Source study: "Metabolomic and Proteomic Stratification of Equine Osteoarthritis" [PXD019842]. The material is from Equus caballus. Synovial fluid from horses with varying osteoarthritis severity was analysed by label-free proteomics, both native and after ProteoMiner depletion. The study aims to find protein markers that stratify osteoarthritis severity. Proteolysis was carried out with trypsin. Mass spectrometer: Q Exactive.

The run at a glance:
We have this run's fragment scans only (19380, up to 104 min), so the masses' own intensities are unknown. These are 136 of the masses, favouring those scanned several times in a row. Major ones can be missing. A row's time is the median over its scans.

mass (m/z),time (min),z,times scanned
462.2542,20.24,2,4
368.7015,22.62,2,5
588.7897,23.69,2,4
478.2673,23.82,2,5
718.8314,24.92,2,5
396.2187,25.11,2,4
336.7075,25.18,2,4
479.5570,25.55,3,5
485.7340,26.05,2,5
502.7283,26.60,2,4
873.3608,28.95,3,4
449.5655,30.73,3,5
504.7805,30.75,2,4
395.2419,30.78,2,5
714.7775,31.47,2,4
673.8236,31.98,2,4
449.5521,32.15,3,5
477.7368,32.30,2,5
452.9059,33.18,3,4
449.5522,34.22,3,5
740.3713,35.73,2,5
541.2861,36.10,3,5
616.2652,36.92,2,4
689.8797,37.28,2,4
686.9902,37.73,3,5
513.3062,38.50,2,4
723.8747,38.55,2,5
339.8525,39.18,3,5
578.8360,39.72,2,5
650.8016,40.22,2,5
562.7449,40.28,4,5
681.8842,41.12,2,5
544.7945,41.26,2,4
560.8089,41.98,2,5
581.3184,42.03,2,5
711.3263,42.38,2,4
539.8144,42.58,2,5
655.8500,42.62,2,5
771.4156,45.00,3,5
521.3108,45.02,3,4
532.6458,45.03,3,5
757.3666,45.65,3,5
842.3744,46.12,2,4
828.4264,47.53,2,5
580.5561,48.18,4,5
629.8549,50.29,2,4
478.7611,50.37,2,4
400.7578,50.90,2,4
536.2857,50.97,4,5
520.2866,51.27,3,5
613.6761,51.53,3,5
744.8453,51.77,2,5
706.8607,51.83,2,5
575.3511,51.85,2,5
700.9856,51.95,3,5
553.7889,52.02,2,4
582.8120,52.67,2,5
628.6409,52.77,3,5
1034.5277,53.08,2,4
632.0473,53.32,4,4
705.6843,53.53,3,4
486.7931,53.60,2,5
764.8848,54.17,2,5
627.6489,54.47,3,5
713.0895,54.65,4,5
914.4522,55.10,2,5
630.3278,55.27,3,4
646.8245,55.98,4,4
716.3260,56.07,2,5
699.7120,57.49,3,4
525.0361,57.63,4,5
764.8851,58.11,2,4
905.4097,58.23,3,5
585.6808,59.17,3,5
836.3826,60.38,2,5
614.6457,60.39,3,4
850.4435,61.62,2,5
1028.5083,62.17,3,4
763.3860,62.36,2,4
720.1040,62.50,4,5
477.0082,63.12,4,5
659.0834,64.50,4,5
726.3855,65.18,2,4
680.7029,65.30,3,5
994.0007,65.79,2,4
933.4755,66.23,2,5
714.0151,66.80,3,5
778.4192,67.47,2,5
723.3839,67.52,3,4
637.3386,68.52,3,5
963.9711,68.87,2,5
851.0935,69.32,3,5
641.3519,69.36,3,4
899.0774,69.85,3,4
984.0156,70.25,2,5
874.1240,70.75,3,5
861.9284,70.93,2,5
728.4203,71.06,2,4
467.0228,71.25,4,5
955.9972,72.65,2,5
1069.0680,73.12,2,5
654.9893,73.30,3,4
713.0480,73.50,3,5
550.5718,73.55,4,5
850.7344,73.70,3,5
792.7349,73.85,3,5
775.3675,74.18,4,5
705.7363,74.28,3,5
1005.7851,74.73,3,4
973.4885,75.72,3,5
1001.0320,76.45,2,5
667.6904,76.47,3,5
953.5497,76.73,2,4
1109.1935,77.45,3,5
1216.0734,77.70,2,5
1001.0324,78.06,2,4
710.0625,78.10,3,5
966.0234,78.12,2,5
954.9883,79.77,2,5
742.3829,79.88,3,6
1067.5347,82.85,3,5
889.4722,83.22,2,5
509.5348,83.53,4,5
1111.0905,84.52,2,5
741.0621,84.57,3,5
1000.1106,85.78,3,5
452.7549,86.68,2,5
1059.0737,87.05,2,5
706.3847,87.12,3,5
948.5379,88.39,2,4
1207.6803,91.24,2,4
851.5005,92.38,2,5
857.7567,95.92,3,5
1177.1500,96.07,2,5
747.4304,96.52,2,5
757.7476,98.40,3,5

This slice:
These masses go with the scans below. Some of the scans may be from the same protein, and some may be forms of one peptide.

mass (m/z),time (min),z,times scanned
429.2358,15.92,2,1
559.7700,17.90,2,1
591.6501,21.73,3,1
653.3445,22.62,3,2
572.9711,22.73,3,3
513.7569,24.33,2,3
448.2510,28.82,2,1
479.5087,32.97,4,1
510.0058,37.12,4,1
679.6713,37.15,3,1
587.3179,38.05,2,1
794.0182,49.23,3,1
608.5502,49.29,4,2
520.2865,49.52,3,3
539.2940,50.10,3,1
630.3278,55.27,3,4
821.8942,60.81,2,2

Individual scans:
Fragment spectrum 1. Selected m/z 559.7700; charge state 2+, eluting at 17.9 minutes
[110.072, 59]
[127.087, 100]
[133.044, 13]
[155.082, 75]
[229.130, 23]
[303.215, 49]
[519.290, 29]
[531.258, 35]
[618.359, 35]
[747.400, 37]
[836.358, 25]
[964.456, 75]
What each peak is: a2 at 127.087 | Imm-C(cam) at 133.044 | b2 at 155.082 | y2 at 303.215 | y4 at 519.290 | y9++ at 531.258 | y5 at 618.359 | y6 at 747.400 | y8 at 964.456
Best match: GPGC[Carbamidomethyl]EVTDRK
Confidence: secure, 99%
Source protein: Complement component C8 beta chain (C8B, A0A3Q2LBD1)

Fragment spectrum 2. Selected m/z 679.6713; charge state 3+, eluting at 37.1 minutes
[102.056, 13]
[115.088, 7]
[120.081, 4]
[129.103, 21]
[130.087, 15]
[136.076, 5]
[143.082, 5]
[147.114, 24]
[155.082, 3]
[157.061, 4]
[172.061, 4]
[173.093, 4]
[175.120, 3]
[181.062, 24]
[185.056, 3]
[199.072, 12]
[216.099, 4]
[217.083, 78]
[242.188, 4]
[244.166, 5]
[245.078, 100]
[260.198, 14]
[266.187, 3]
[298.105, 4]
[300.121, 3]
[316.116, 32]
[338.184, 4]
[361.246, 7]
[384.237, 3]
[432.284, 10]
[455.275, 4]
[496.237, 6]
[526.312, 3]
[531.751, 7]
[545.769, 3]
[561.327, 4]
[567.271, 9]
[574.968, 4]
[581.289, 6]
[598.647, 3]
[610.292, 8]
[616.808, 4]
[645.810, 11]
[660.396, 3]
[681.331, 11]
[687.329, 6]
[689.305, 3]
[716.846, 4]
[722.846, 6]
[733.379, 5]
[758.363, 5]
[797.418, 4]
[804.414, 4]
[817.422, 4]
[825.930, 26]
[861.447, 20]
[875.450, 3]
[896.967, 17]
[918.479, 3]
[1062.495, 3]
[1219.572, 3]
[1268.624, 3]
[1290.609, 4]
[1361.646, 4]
What each peak is: Imm-E at 102.056 | AA-CO internal at 115.088 | y1-H2O at 129.103 | y1-NH3 at 130.087 | AA internal at 143.082 | y1 at 147.114 | AT-H2O internal at 155.082 | AT internal at 173.093 | a2 at 217.083 | y2-H2O at 242.188 | b2 at 245.078 | y2 at 260.198 | b3-H2O at 298.105 | b3 at 316.116 | y3 at 361.246 | GGLR internal at 384.237 | y4 at 432.284 | y5 at 561.327 | y6 at 660.396 | b13++ at 689.305 | y14++ at 797.418 | y15-NH3++ at 817.422 | y15++ at 825.930 | y16++ at 861.447 | y17++ at 896.967 | y8 at 918.479
Best match: DEAAGGLRPHDEEVEATLK
Confidence: secure, 99%
Source protein: Collagen type II alpha 1 chain (COL2A1, A0A5F5PIB7)

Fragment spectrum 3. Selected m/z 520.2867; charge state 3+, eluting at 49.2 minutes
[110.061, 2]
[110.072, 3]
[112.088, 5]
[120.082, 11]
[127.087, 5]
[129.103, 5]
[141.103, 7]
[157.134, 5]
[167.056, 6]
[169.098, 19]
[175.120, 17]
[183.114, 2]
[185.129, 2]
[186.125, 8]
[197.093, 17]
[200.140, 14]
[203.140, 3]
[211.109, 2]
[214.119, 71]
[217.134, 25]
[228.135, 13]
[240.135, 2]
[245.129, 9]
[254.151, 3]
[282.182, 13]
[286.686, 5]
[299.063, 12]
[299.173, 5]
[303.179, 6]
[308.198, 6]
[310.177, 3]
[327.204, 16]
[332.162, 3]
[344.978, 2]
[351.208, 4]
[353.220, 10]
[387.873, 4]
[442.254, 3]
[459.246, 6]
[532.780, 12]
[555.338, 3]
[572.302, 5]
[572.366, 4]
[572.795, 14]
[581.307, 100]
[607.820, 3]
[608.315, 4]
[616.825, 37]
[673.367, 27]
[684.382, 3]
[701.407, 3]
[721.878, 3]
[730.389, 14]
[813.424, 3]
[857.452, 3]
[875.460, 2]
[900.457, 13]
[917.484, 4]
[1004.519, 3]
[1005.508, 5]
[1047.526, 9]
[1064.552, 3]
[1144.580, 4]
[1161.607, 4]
What each peak is: Imm-R-NH3 at 112.088 | Imm-F at 120.082 | AP-CO internal at 141.103 | LA-CO internal at 157.134 | AP internal at 169.098 | y1 at 175.120 | LA internal at 185.129 | a2 at 186.125 | b2-NH3 at 197.093 | NL-CO internal at 200.140 | b2 at 214.119 | PF-CO internal at 217.134 | NL internal at 228.135 | PF internal at 245.129 | LAP internal at 282.182 | y4++ at 286.686 | NLA internal at 299.173 | y2 at 303.179 | b3-NH3 at 310.177 | b3 at 327.204 | PFS internal at 332.162 | y5++ at 351.208 | y3-NH3 at 442.254 | y7++ at 459.246 | y8++ at 532.780 | y4-NH3 at 555.338 | y9-H2O++ at 572.302 | y4 at 572.366 | y9-NH3++ at 572.795 | y9++ at 581.307 | y10-H2O++ at 607.820 | y10-NH3++ at 608.315 | y10++ at 616.825 | y11++ at 673.367 | y5-NH3 at 684.382 | y5 at 701.407 | y12-NH3++ at 721.878 | y12++ at 730.389 | y6-NH3 at 813.424 | y7-NH3 at 900.457 | y7 at 917.484 | y8-NH3 at 1047.526 | y8 at 1064.552 | y9-NH3 at 1144.580 | y9 at 1161.607
Best match: VNLAPFSEELRQR
Confidence: secure, 99%
Source protein: Apolipoprotein A-I (APOA1, A0A9L0RR06)

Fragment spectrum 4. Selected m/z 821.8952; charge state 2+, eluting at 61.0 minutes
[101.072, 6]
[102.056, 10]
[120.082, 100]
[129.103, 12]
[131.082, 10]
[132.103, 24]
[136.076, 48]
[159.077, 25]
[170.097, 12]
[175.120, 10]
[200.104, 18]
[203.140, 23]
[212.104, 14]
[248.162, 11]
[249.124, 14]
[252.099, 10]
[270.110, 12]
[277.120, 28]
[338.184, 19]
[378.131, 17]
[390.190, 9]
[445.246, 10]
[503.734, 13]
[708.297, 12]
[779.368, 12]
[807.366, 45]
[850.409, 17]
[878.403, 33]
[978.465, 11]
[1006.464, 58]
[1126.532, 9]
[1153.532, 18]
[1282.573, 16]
What each peak is: Imm-Q at 101.072 | Imm-E at 102.056 | Imm-F at 120.082 | AS-CO internal at 131.082 | y1 at 132.103 | Imm-Y at 136.076 | AS internal at 159.077 | AQ internal at 200.104 | y2 at 203.140 | FE-CO internal at 249.124 | FE internal at 277.120 | b9++ at 503.734 | b6 at 708.297 | a7 at 779.368 | b7 at 807.366 | a8 at 850.409 | b8 at 878.403 | a9 at 978.465 | b9 at 1006.464 | b10 at 1153.532 | b11 at 1282.573
Best match: DSGREYVAQFEASAL
Confidence: secure, 99%
Source protein: Apolipoprotein A-I (APOA1, A0A9L0RR06)

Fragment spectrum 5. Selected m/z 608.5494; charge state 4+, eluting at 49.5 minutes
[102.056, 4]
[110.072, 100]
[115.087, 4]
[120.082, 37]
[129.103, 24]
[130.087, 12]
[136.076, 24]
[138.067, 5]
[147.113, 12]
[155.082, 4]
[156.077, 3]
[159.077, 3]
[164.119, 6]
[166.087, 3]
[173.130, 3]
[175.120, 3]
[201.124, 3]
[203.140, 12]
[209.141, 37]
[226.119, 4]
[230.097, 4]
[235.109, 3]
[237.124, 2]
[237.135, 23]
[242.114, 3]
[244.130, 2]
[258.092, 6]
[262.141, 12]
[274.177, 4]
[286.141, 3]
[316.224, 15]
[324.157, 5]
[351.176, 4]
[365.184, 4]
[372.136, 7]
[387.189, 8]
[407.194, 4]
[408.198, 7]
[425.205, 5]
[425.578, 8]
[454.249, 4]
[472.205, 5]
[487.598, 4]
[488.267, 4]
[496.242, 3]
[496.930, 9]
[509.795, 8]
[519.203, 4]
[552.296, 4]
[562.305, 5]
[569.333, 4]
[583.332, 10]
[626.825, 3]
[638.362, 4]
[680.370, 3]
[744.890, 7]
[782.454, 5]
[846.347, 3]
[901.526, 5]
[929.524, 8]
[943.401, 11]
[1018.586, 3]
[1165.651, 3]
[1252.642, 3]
What each peak is: Imm-E at 102.056 | Imm-H at 110.072 | Imm-F at 120.082 | y1-H2O at 129.103 | y1-NH3 at 130.087 | Imm-Y at 136.076 | y1 at 147.113 | SL-CO internal at 173.130 | SL internal at 201.124 | a2 at 209.141 | PC[Carbamidomethyl]-CO internal at 230.097 | b2 at 237.135 | y2-H2O at 244.130 | PC[Carbamidomethyl] internal at 258.092 | y2 at 262.141 | PC[Carbamidomethyl]N internal at 372.136 | y3-H2O at 407.194 | y3 at 425.205 | y7++ at 472.205 | b13+++ at 496.930 | b9++ at 509.795 | PC[Carbamidomethyl]NF internal at 519.203 | b10++ at 583.332 | b12++ at 680.370 | b13++ at 744.890 | y6 at 846.347 | y7 at 943.401 | b9 at 1018.586 | b10 at 1165.651
Best match: HVSLLRPSQFHGEPC[Carbamidomethyl]NFYDK
Confidence: probable, 90%
Source protein: Complement component C8 beta chain (C8B, A0A3Q2LBD1)

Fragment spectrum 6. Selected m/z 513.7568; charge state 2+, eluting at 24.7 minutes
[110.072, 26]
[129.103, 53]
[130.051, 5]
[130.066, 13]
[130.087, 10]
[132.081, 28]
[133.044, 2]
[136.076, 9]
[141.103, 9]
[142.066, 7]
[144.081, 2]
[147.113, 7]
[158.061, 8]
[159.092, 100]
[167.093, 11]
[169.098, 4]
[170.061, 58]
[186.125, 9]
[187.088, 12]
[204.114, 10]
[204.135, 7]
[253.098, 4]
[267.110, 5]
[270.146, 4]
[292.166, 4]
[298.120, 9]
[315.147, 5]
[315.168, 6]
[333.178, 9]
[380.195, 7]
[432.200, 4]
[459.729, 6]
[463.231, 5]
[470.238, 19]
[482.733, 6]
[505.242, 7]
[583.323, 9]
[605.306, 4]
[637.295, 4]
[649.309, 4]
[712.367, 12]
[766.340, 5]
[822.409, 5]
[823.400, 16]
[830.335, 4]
What each peak is: Imm-H at 110.072 | y1-H2O at 129.103 | y1-NH3 at 130.087 | y1 at 147.113 | Imm-W at 159.092 | y4++ at 292.166 | b2-NH3 at 298.120 | b2 at 315.147 | y2-H2O at 315.168 | y2 at 333.178 | ELH internal at 380.195 | y3 at 470.238 | parent-NH3++ at 505.242 | y4 at 583.323 | y5 at 712.367 | y6-H2O at 822.409 | y6-NH3 at 823.400
Best match: WQELHE[Carbamidomethyl]K
Confidence: favoured, 75%
Source protein: Apolipoprotein A-I (APOA1, A0A9L0RR06), if the peptide is right

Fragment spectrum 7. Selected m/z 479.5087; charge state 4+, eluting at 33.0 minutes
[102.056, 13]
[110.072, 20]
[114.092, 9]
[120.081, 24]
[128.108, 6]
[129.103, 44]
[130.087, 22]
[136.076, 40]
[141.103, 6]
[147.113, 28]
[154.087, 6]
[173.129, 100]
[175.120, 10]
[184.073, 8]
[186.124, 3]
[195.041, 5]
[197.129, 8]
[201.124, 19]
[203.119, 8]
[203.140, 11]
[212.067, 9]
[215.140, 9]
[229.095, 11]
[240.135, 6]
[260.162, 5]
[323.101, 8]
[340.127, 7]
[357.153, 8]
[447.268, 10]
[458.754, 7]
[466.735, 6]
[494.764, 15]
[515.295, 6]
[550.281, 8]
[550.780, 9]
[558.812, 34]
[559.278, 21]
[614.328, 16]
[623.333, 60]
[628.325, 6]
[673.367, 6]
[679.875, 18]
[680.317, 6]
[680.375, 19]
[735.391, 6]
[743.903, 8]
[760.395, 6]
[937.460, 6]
What each peak is: Imm-E at 102.056 | y1-H2O at 129.103 | y1-NH3 at 130.087 | y1 at 147.113 | a2 at 173.129 | b2 at 201.124 | NN internal at 229.095 | NNQ internal at 357.153 | y4 at 447.268 | y8++ at 458.754 | y9++ at 515.295 | y10++ at 558.812 | y11-H2O++ at 614.328 | y11++ at 623.333 | y6 at 673.367 | y12++ at 679.875 | y12++ 13C at 680.375 | y13-NH3++ at 735.391 | y13++ at 743.903 | y7 at 760.395
Best match: SLNNQIESIRSPEGSRK
Confidence: secure, 99%
Source protein: Collagen type II alpha 1 chain (COL2A1, A0A5F5PIB7)

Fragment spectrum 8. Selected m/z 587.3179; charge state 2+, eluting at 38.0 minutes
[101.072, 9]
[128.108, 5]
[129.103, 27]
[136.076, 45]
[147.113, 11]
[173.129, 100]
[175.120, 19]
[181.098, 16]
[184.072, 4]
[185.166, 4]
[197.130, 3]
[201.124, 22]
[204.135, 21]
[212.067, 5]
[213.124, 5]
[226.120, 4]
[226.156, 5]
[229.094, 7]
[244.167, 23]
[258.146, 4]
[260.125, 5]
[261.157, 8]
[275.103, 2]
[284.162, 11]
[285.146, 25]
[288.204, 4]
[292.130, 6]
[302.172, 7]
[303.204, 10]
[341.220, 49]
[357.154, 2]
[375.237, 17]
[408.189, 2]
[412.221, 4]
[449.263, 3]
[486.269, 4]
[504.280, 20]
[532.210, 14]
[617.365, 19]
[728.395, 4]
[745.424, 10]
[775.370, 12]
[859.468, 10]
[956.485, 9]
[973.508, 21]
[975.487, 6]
What each peak is: Imm-Q at 101.072 | a2 at 173.129 | y1 at 175.120 | b2 at 201.124 | NN internal at 229.094 | y2 at 288.204 | NNQ internal at 357.154 | y3 at 375.237 | y4-H2O at 486.269 | y4 at 504.280 | y5 at 617.365 | y6-NH3 at 728.395 | y6 at 745.424 | y7 at 859.468 | y8-NH3 at 956.485 | y8 at 973.508
Best match: SLNNQIESIR
Confidence: secure, 99%
Source protein: Collagen type II alpha 1 chain (COL2A1, A0A5F5PIB7)

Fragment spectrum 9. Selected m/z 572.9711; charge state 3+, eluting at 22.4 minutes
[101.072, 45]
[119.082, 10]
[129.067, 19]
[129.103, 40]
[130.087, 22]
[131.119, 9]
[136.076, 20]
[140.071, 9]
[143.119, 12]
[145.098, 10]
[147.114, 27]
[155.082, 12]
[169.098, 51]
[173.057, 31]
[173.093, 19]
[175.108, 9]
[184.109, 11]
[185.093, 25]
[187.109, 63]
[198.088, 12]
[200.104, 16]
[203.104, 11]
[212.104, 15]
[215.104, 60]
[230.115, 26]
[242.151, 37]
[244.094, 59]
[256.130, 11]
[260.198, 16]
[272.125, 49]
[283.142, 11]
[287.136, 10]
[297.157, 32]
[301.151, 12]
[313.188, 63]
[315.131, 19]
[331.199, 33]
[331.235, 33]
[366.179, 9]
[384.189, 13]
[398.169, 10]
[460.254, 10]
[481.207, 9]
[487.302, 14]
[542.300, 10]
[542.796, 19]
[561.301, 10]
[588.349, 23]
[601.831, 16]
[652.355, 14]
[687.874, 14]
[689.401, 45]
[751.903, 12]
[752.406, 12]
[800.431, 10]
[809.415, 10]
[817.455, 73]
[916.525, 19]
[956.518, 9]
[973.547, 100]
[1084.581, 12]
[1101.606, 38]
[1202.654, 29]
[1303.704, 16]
What each peak is: Imm-Q at 101.072 | GA internal at 129.067 | y1-H2O at 129.103 | y1-NH3 at 130.087 | AT-CO internal at 145.098 | y1 at 147.114 | AT-H2O internal at 155.082 | N[Deamidated]G internal at 173.057 | AT internal at 173.093 | TT-CO internal at 175.108 | PS internal at 185.093 | a2 at 187.109 | GAA internal at 200.104 | TT internal at 203.104 | TQ-H2O internal at 212.104 | b2 at 215.104 | TQ internal at 230.115 | N[Deamidated]GA internal at 244.094 | b3 at 272.125 | TQG internal at 287.136 | GAAT internal at 301.151 | y3-H2O at 313.188 | N[Deamidated]GAA internal at 315.131 | y3 at 331.199 | y4 at 487.302 | y10-H2O++ at 542.300 | y10-NH3++ at 542.796 | y5 at 588.349 | y11++ at 601.831 | y12++ at 652.355 | y13++ at 687.874 | y6 at 689.401 | y15++ at 751.903 | y15++ 13C at 752.406 | y7-NH3 at 800.431 | y16++ at 809.415 | y7 at 817.455 | y8 at 916.525 | y9-NH3 at 956.518 | y9 at 973.547 | y10-NH3 at 1084.581 | y10 at 1101.606 | y11 at 1202.654 | y12 at 1303.704
Best match: VN[Deamidated]GAATTQGVQTTRPSK
Confidence: secure, 99%
Source protein: a variant or close relative of Immmunoglobulin lambda light chain variable region (IGL, A0A0A1E981)

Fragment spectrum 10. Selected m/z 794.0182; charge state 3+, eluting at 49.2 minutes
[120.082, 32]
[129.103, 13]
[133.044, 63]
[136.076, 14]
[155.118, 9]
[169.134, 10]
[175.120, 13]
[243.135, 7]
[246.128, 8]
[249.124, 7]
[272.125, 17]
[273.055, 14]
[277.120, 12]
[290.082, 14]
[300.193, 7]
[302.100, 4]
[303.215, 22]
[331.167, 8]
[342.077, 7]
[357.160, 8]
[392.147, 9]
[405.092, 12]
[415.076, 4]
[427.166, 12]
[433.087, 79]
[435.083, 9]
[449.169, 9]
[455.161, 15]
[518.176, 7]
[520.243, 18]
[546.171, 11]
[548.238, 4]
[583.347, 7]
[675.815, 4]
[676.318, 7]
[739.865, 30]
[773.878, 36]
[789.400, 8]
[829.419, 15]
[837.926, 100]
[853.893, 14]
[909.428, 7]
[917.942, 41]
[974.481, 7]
What each peak is: Imm-F at 120.082 | y1-H2O at 129.103 | Imm-C(cam) at 133.044 | b2 at 273.055 | EC[Carbamidomethyl] internal at 290.082 | y2 at 303.215 | C[Carbamidomethyl]PV internal at 357.160 | a3 at 405.092 | b3-H2O at 415.076 | b3 at 433.087 | a4 at 518.176 | b4 at 546.171 | y13++ at 739.865 | y14++ at 789.400 | y15-NH3++ at 829.419 | y15++ at 837.926 | y16-NH3++ at 909.428 | y16++ at 917.942 | y17++ at 974.481
Best match: C[Pyro-carbamidomethyl]EC[Carbamidomethyl]IC[Carbamidomethyl]PVGFRGPGC[Carbamidomethyl]EVTDRK
Confidence: uncertain, 40%
Source protein: Complement component C8 beta chain (C8B, A0A3Q2LBD1), if the peptide is right

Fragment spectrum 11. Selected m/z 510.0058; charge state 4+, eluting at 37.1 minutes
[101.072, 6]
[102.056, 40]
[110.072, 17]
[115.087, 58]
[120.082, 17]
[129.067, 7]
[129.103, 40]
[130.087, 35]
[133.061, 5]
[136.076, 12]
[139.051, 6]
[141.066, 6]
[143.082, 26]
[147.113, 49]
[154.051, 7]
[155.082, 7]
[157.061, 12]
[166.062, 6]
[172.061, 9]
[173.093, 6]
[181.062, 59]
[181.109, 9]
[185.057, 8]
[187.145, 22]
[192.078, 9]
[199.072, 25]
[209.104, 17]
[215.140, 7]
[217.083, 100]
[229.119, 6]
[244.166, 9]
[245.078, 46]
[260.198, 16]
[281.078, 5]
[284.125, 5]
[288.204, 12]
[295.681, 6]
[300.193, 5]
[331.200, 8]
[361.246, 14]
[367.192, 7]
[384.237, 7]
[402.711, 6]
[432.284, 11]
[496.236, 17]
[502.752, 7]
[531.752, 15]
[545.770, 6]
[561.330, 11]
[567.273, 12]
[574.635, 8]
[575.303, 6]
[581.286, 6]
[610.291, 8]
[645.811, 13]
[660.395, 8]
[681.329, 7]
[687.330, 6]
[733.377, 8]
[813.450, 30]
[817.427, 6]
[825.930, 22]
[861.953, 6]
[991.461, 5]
The same neutral mass as scan 2, in a different charge state and at about the same time. The peaks in common include that scan's b2, y1, y2, y3, y4, y5, y6 and y15++.
What each peak is: Imm-E at 102.056 | Imm-H at 110.072 | y1-H2O at 129.103 | y1-NH3 at 130.087 | y1 at 147.113 | a2 at 217.083 | b2 at 245.078 | y2 at 260.198 | y3 at 361.246 | GGLR internal at 384.237 | y4 at 432.284 | b10++ at 502.752 | y5 at 561.330 | y16+++ at 574.635 | y6 at 660.395 | y15++ at 825.930
Best match: DEAAGGLRPHDEEVEATLK
Confidence: secure, 99%
Source protein: Collagen type II alpha 1 chain (COL2A1, A0A5F5PIB7)

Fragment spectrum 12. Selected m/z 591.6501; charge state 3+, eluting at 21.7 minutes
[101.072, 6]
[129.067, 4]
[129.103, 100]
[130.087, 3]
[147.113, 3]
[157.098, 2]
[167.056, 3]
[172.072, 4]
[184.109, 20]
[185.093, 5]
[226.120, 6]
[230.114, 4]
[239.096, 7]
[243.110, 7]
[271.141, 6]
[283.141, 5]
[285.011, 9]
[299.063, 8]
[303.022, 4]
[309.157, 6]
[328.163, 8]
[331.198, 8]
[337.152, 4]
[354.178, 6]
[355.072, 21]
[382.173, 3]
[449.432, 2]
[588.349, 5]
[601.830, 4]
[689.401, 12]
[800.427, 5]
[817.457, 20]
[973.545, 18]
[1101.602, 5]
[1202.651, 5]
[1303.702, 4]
Compared with scan 9, the neutral mass is about 56.04 Da heavier. Shared peaks include that scan's y5, y6, y7, y9, y10, y11, y11++ and y12. Shifted by that mass: that scan's b2 to 271.141, b3 to 328.163.
What each peak is: Imm-Q at 101.072 | GA internal at 129.067 | a1 at 129.103 | y1-NH3 at 130.087 | y1 at 147.113 | b1 at 157.098 | NG internal at 172.072 | PS internal at 185.093 | TQ internal at 230.114 | NGA internal at 243.110 | b2 at 271.141 | b3 at 328.163 | y3 at 331.198 | b4-NH3 at 382.173 | y5 at 588.349 | y11++ at 601.830 | y6 at 689.401 | y7-NH3 at 800.427 | y7 at 817.457 | y9 at 973.545 | y10 at 1101.602 | y11 at 1202.651 | y12 at 1303.702
Best match: [Carbamidomethyl]-VNGAATTQGVQTTRPSK
Confidence: favoured, 70%
Source protein: a variant or close relative of Immmunoglobulin lambda light chain variable region (IGL, A0A0A1E981), if the peptide is right

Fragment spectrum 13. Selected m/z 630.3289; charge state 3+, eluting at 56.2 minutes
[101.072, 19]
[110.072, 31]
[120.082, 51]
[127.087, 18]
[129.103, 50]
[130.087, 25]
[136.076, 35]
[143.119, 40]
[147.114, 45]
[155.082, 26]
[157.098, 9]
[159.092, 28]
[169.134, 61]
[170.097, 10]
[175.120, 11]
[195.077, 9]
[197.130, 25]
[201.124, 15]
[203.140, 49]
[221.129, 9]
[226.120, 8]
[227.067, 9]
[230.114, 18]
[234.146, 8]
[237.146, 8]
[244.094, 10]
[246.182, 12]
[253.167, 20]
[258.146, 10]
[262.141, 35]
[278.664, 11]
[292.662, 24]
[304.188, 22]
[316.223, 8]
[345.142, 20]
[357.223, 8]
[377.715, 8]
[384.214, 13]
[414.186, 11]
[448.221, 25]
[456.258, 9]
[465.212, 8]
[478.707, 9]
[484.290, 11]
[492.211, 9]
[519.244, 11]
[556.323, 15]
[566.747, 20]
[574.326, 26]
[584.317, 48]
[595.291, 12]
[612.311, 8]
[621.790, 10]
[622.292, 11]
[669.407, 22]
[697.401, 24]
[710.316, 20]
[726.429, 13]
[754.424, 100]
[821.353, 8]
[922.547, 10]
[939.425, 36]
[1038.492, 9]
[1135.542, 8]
What each peak is: Imm-Q at 101.072 | Imm-F at 120.082 | GP-CO internal at 127.087 | y1-H2O at 129.103 | y1-NH3 at 130.087 | a1 at 143.119 | y1 at 147.114 | GP internal at 155.082 | Imm-W at 159.092 | PV-CO internal at 169.134 | PV internal at 197.130 | VT internal at 201.124 | TQ internal at 230.114 | QD internal at 244.094 | y2 at 262.141 | b4++ at 292.662 | TQD internal at 345.142 | b6++ at 377.715 | y3 at 448.221 | b3 at 456.258 | TQDF internal at 492.211 | a4 at 556.323 | b4 at 584.317 | y4 at 595.291 | a5 at 669.407 | b5 at 697.401 | y5 at 710.316 | a6 at 726.429 | b6 at 754.424 | y6-NH3 at 821.353 | y7 at 939.425 | y8 at 1038.492 | y9 at 1135.542
Best match: [Carbamidomethyl]-LREQLGPVTQDFWDK
Confidence: uncertain, 50%
Also possible: LRE[Carbamidomethyl]QLGPVTQDFWDK (outside chance, 25%)
These differ only in where the modification sits.
Source protein: Apolipoprotein A-I (APOA1, A0A9L0RR06), if the peptide is right

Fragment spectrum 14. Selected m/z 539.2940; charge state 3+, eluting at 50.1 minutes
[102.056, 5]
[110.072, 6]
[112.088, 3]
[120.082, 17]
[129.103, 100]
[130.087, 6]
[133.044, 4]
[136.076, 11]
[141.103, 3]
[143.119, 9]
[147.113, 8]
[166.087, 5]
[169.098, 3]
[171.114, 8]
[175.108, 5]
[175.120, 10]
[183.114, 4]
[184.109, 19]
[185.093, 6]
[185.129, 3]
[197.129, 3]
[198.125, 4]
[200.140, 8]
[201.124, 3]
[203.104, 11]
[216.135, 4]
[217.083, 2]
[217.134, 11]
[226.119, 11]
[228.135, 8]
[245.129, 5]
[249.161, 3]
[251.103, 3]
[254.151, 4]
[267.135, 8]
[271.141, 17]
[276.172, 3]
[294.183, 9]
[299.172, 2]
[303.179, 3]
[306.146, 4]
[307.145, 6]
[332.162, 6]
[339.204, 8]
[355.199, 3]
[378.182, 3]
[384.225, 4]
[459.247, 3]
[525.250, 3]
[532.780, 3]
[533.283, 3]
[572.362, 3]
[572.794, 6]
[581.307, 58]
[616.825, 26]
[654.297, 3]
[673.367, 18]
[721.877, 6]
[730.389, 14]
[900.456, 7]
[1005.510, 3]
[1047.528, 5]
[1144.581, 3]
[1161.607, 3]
Compared with scan 3, this peptide measures about 57.02 Da heavier. The peaks in common include that scan's y4, y7++, y8++, y9, y9++, y10++, y11++ and y12++. Moved by the same mass: that scan's b2 to 271.141, b3 to 384.225.
What each peak is: Imm-E at 102.056 | Imm-R-NH3 at 112.088 | Imm-F at 120.082 | a1 at 129.103 | AP-CO internal at 141.103 | AP internal at 169.098 | y1 at 175.120 | LA internal at 185.129 | NL-CO internal at 200.140 | SE internal at 217.083 | PF-CO internal at 217.134 | NL internal at 228.135 | PF internal at 245.129 | b2 at 271.141 | NLA internal at 299.172 | y2 at 303.179 | PFS internal at 332.162 | b3 at 384.225 | y7++ at 459.247 | y8++ at 532.780 | y8++ 13C at 533.283 | y4 at 572.362 | y9-NH3++ at 572.794 | y9++ at 581.307 | y10++ at 616.825 | y11++ at 673.367 | y12-NH3++ at 721.877 | y12++ at 730.389 | y7-NH3 at 900.456 | y8-NH3 at 1047.528 | y9-NH3 at 1144.581 | y9 at 1161.607
Best match: [Carbamidomethyl]-VNLAPFSEELRQR
Confidence: probable, 85%
Source protein: Apolipoprotein A-I (APOA1, A0A9L0RR06)

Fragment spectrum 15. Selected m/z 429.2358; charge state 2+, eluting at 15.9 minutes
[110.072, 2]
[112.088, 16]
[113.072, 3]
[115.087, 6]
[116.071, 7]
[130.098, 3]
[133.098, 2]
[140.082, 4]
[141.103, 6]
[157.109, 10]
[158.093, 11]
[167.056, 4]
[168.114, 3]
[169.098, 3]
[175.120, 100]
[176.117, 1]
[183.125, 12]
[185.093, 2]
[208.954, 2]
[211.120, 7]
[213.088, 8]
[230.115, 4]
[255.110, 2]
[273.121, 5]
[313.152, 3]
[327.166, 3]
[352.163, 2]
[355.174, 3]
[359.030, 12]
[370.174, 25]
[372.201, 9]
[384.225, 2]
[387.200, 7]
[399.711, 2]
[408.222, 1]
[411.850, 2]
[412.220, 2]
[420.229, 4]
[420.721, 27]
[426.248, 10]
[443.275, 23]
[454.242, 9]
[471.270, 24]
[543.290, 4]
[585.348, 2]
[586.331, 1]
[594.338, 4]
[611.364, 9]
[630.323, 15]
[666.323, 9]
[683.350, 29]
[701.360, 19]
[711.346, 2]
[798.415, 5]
What each peak is: Imm-R-NH3 at 112.088 | y1-H2O at 157.109 | y1-NH3 at 158.093 | y1 at 175.120 | PD-CO internal at 185.093 | b2-NH3 at 211.120 | PD internal at 213.088 | y2-NH3 at 273.121 | b4-NH3 at 355.174 | y3-NH3 at 370.174 | b4 at 372.201 | y3 at 387.200 | parent-H2O++ at 420.229 | parent-NH3++ at 420.721 | a5 at 443.275 | b5-NH3 at 454.242 | b5 at 471.270 | y5 at 543.290 | y6 at 630.323 | b7-NH3 at 666.323 | b7 at 683.350 | y7 at 701.360
Best match: RASGVPDR
Confidence: secure, 99%
Source protein: Immmunoglobulin lambda light chain variable region (IGL, A0A0A1E981)

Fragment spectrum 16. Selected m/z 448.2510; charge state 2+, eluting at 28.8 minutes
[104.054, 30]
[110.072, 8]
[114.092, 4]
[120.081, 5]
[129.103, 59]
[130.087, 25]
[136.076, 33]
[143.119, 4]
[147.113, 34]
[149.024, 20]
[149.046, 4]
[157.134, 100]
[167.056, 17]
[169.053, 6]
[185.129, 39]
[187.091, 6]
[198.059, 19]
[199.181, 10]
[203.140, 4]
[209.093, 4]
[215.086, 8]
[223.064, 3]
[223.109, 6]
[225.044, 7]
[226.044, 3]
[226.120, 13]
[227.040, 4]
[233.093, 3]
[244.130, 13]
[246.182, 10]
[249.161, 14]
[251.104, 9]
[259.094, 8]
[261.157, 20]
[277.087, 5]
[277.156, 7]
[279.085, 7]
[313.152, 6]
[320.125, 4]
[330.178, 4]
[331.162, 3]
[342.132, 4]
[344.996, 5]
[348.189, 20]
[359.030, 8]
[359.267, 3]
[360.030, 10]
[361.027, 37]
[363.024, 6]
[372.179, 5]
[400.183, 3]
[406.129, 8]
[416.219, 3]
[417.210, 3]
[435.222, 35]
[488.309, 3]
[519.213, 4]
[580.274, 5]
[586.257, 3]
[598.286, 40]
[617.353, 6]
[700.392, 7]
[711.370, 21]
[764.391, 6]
What each peak is: y1-H2O at 129.103 | y1-NH3 at 130.087 | Imm-Y at 136.076 | y1 at 147.113 | a2 at 157.134 | b2 at 185.129 | YS-CO internal at 223.109 | YS-H2O internal at 233.093 | y2-NH3 at 244.130 | IY-CO internal at 249.161 | YS internal at 251.104 | y2 at 261.157 | IY internal at 277.156 | y3-H2O at 330.178 | y3-NH3 at 331.162 | y3 at 348.189 | y4-H2O at 417.210 | y4 at 435.222 | y5-H2O at 580.274 | y5 at 598.286 | y6 at 711.370
Best match: ALIYSSNK
Confidence: secure, 99%
Source protein: a variant or close relative of Immmunoglobulin lambda light chain variable region (IGL, A0A0A1E981)
Another precursor seems to contribute: MM[Oxidation]EEIVK (2+), giving y2 at 246.182 | b2 at 279.085 | y3 at 359.267 | y4 at 488.309 | y5 at 617.353 | y6 at 764.391

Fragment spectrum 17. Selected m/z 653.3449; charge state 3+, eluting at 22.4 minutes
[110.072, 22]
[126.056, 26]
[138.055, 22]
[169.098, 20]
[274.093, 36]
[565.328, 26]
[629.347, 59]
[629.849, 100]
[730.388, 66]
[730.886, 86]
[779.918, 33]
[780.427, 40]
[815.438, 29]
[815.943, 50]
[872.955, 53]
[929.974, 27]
What each peak is: no ion series assigned
Best match: none found

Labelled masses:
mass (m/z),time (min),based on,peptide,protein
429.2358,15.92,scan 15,RASGVPDR,IGL
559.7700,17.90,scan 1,GPGC[Carbamidomethyl]EVTDRK,C8B
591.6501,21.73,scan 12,[Carbamidomethyl]-VNGAATTQGVQTTRPSK (uncertain),"a variant or close relative of IGL, if the peptide is right"
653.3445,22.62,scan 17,unknown,-
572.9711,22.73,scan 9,VN[Deamidated]GAATTQGVQTTRPSK,a variant or close relative of IGL
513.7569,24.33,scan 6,WQELHE[Carbamidomethyl]K (uncertain),"APOA1, if the peptide is right"
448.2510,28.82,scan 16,ALIYSSNK,a variant or close relative of IGL
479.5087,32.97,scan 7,SLNNQIESIRSPEGSRK,COL2A1
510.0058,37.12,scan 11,DEAAGGLRPHDEEVEATLK,COL2A1
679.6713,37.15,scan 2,DEAAGGLRPHDEEVEATLK,COL2A1
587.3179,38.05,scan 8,SLNNQIESIR,COL2A1
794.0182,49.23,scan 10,C[Pyro-carbamidomethyl]EC[Carbamidomethyl]IC[Carbamidomethyl]PVGFRGPGC[Carbamidomethyl]EVTDRK (only a guess),"C8B, if the peptide is right"
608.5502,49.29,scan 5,HVSLLRPSQFHGEPC[Carbamidomethyl]NFYDK,C8B
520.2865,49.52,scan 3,VNLAPFSEELRQR,APOA1
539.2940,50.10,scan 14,[Carbamidomethyl]-VNLAPFSEELRQR,APOA1
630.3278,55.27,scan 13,[Carbamidomethyl]-LREQLGPVTQDFWDK (uncertain),"APOA1, if the peptide is right"
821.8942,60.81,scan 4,DSGREYVAQFEASAL,APOA1

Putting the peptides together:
- Scans 1 and 5: 2 peptides of Complement component C8 beta chain (C8B, A0A3Q2LBD1). These scans cover residues 86-105 and 531-540 of its 590 residues. Scan 10 may belong here too.
- Scans 2, 7, 8 and 11: 3 peptides of Collagen type II alpha 1 chain (COL2A1, A0A5F5PIB7). These scans cover residues 1284-1319 of its 1529 residues.
- Scans 3, 4 and 14: 2 peptides of Apolipoprotein A-I (APOA1, A0A9L0RR06). These scans cover residues 47-61 and 169-181 of its 251 residues. Scans 6 and 13 may belong here too.
- Scans 9, 15 and 16: 3 peptides of Immmunoglobulin lambda light chain variable region (IGL, A0A0A1E981) or of its close relatives. Scan 12 may belong here too.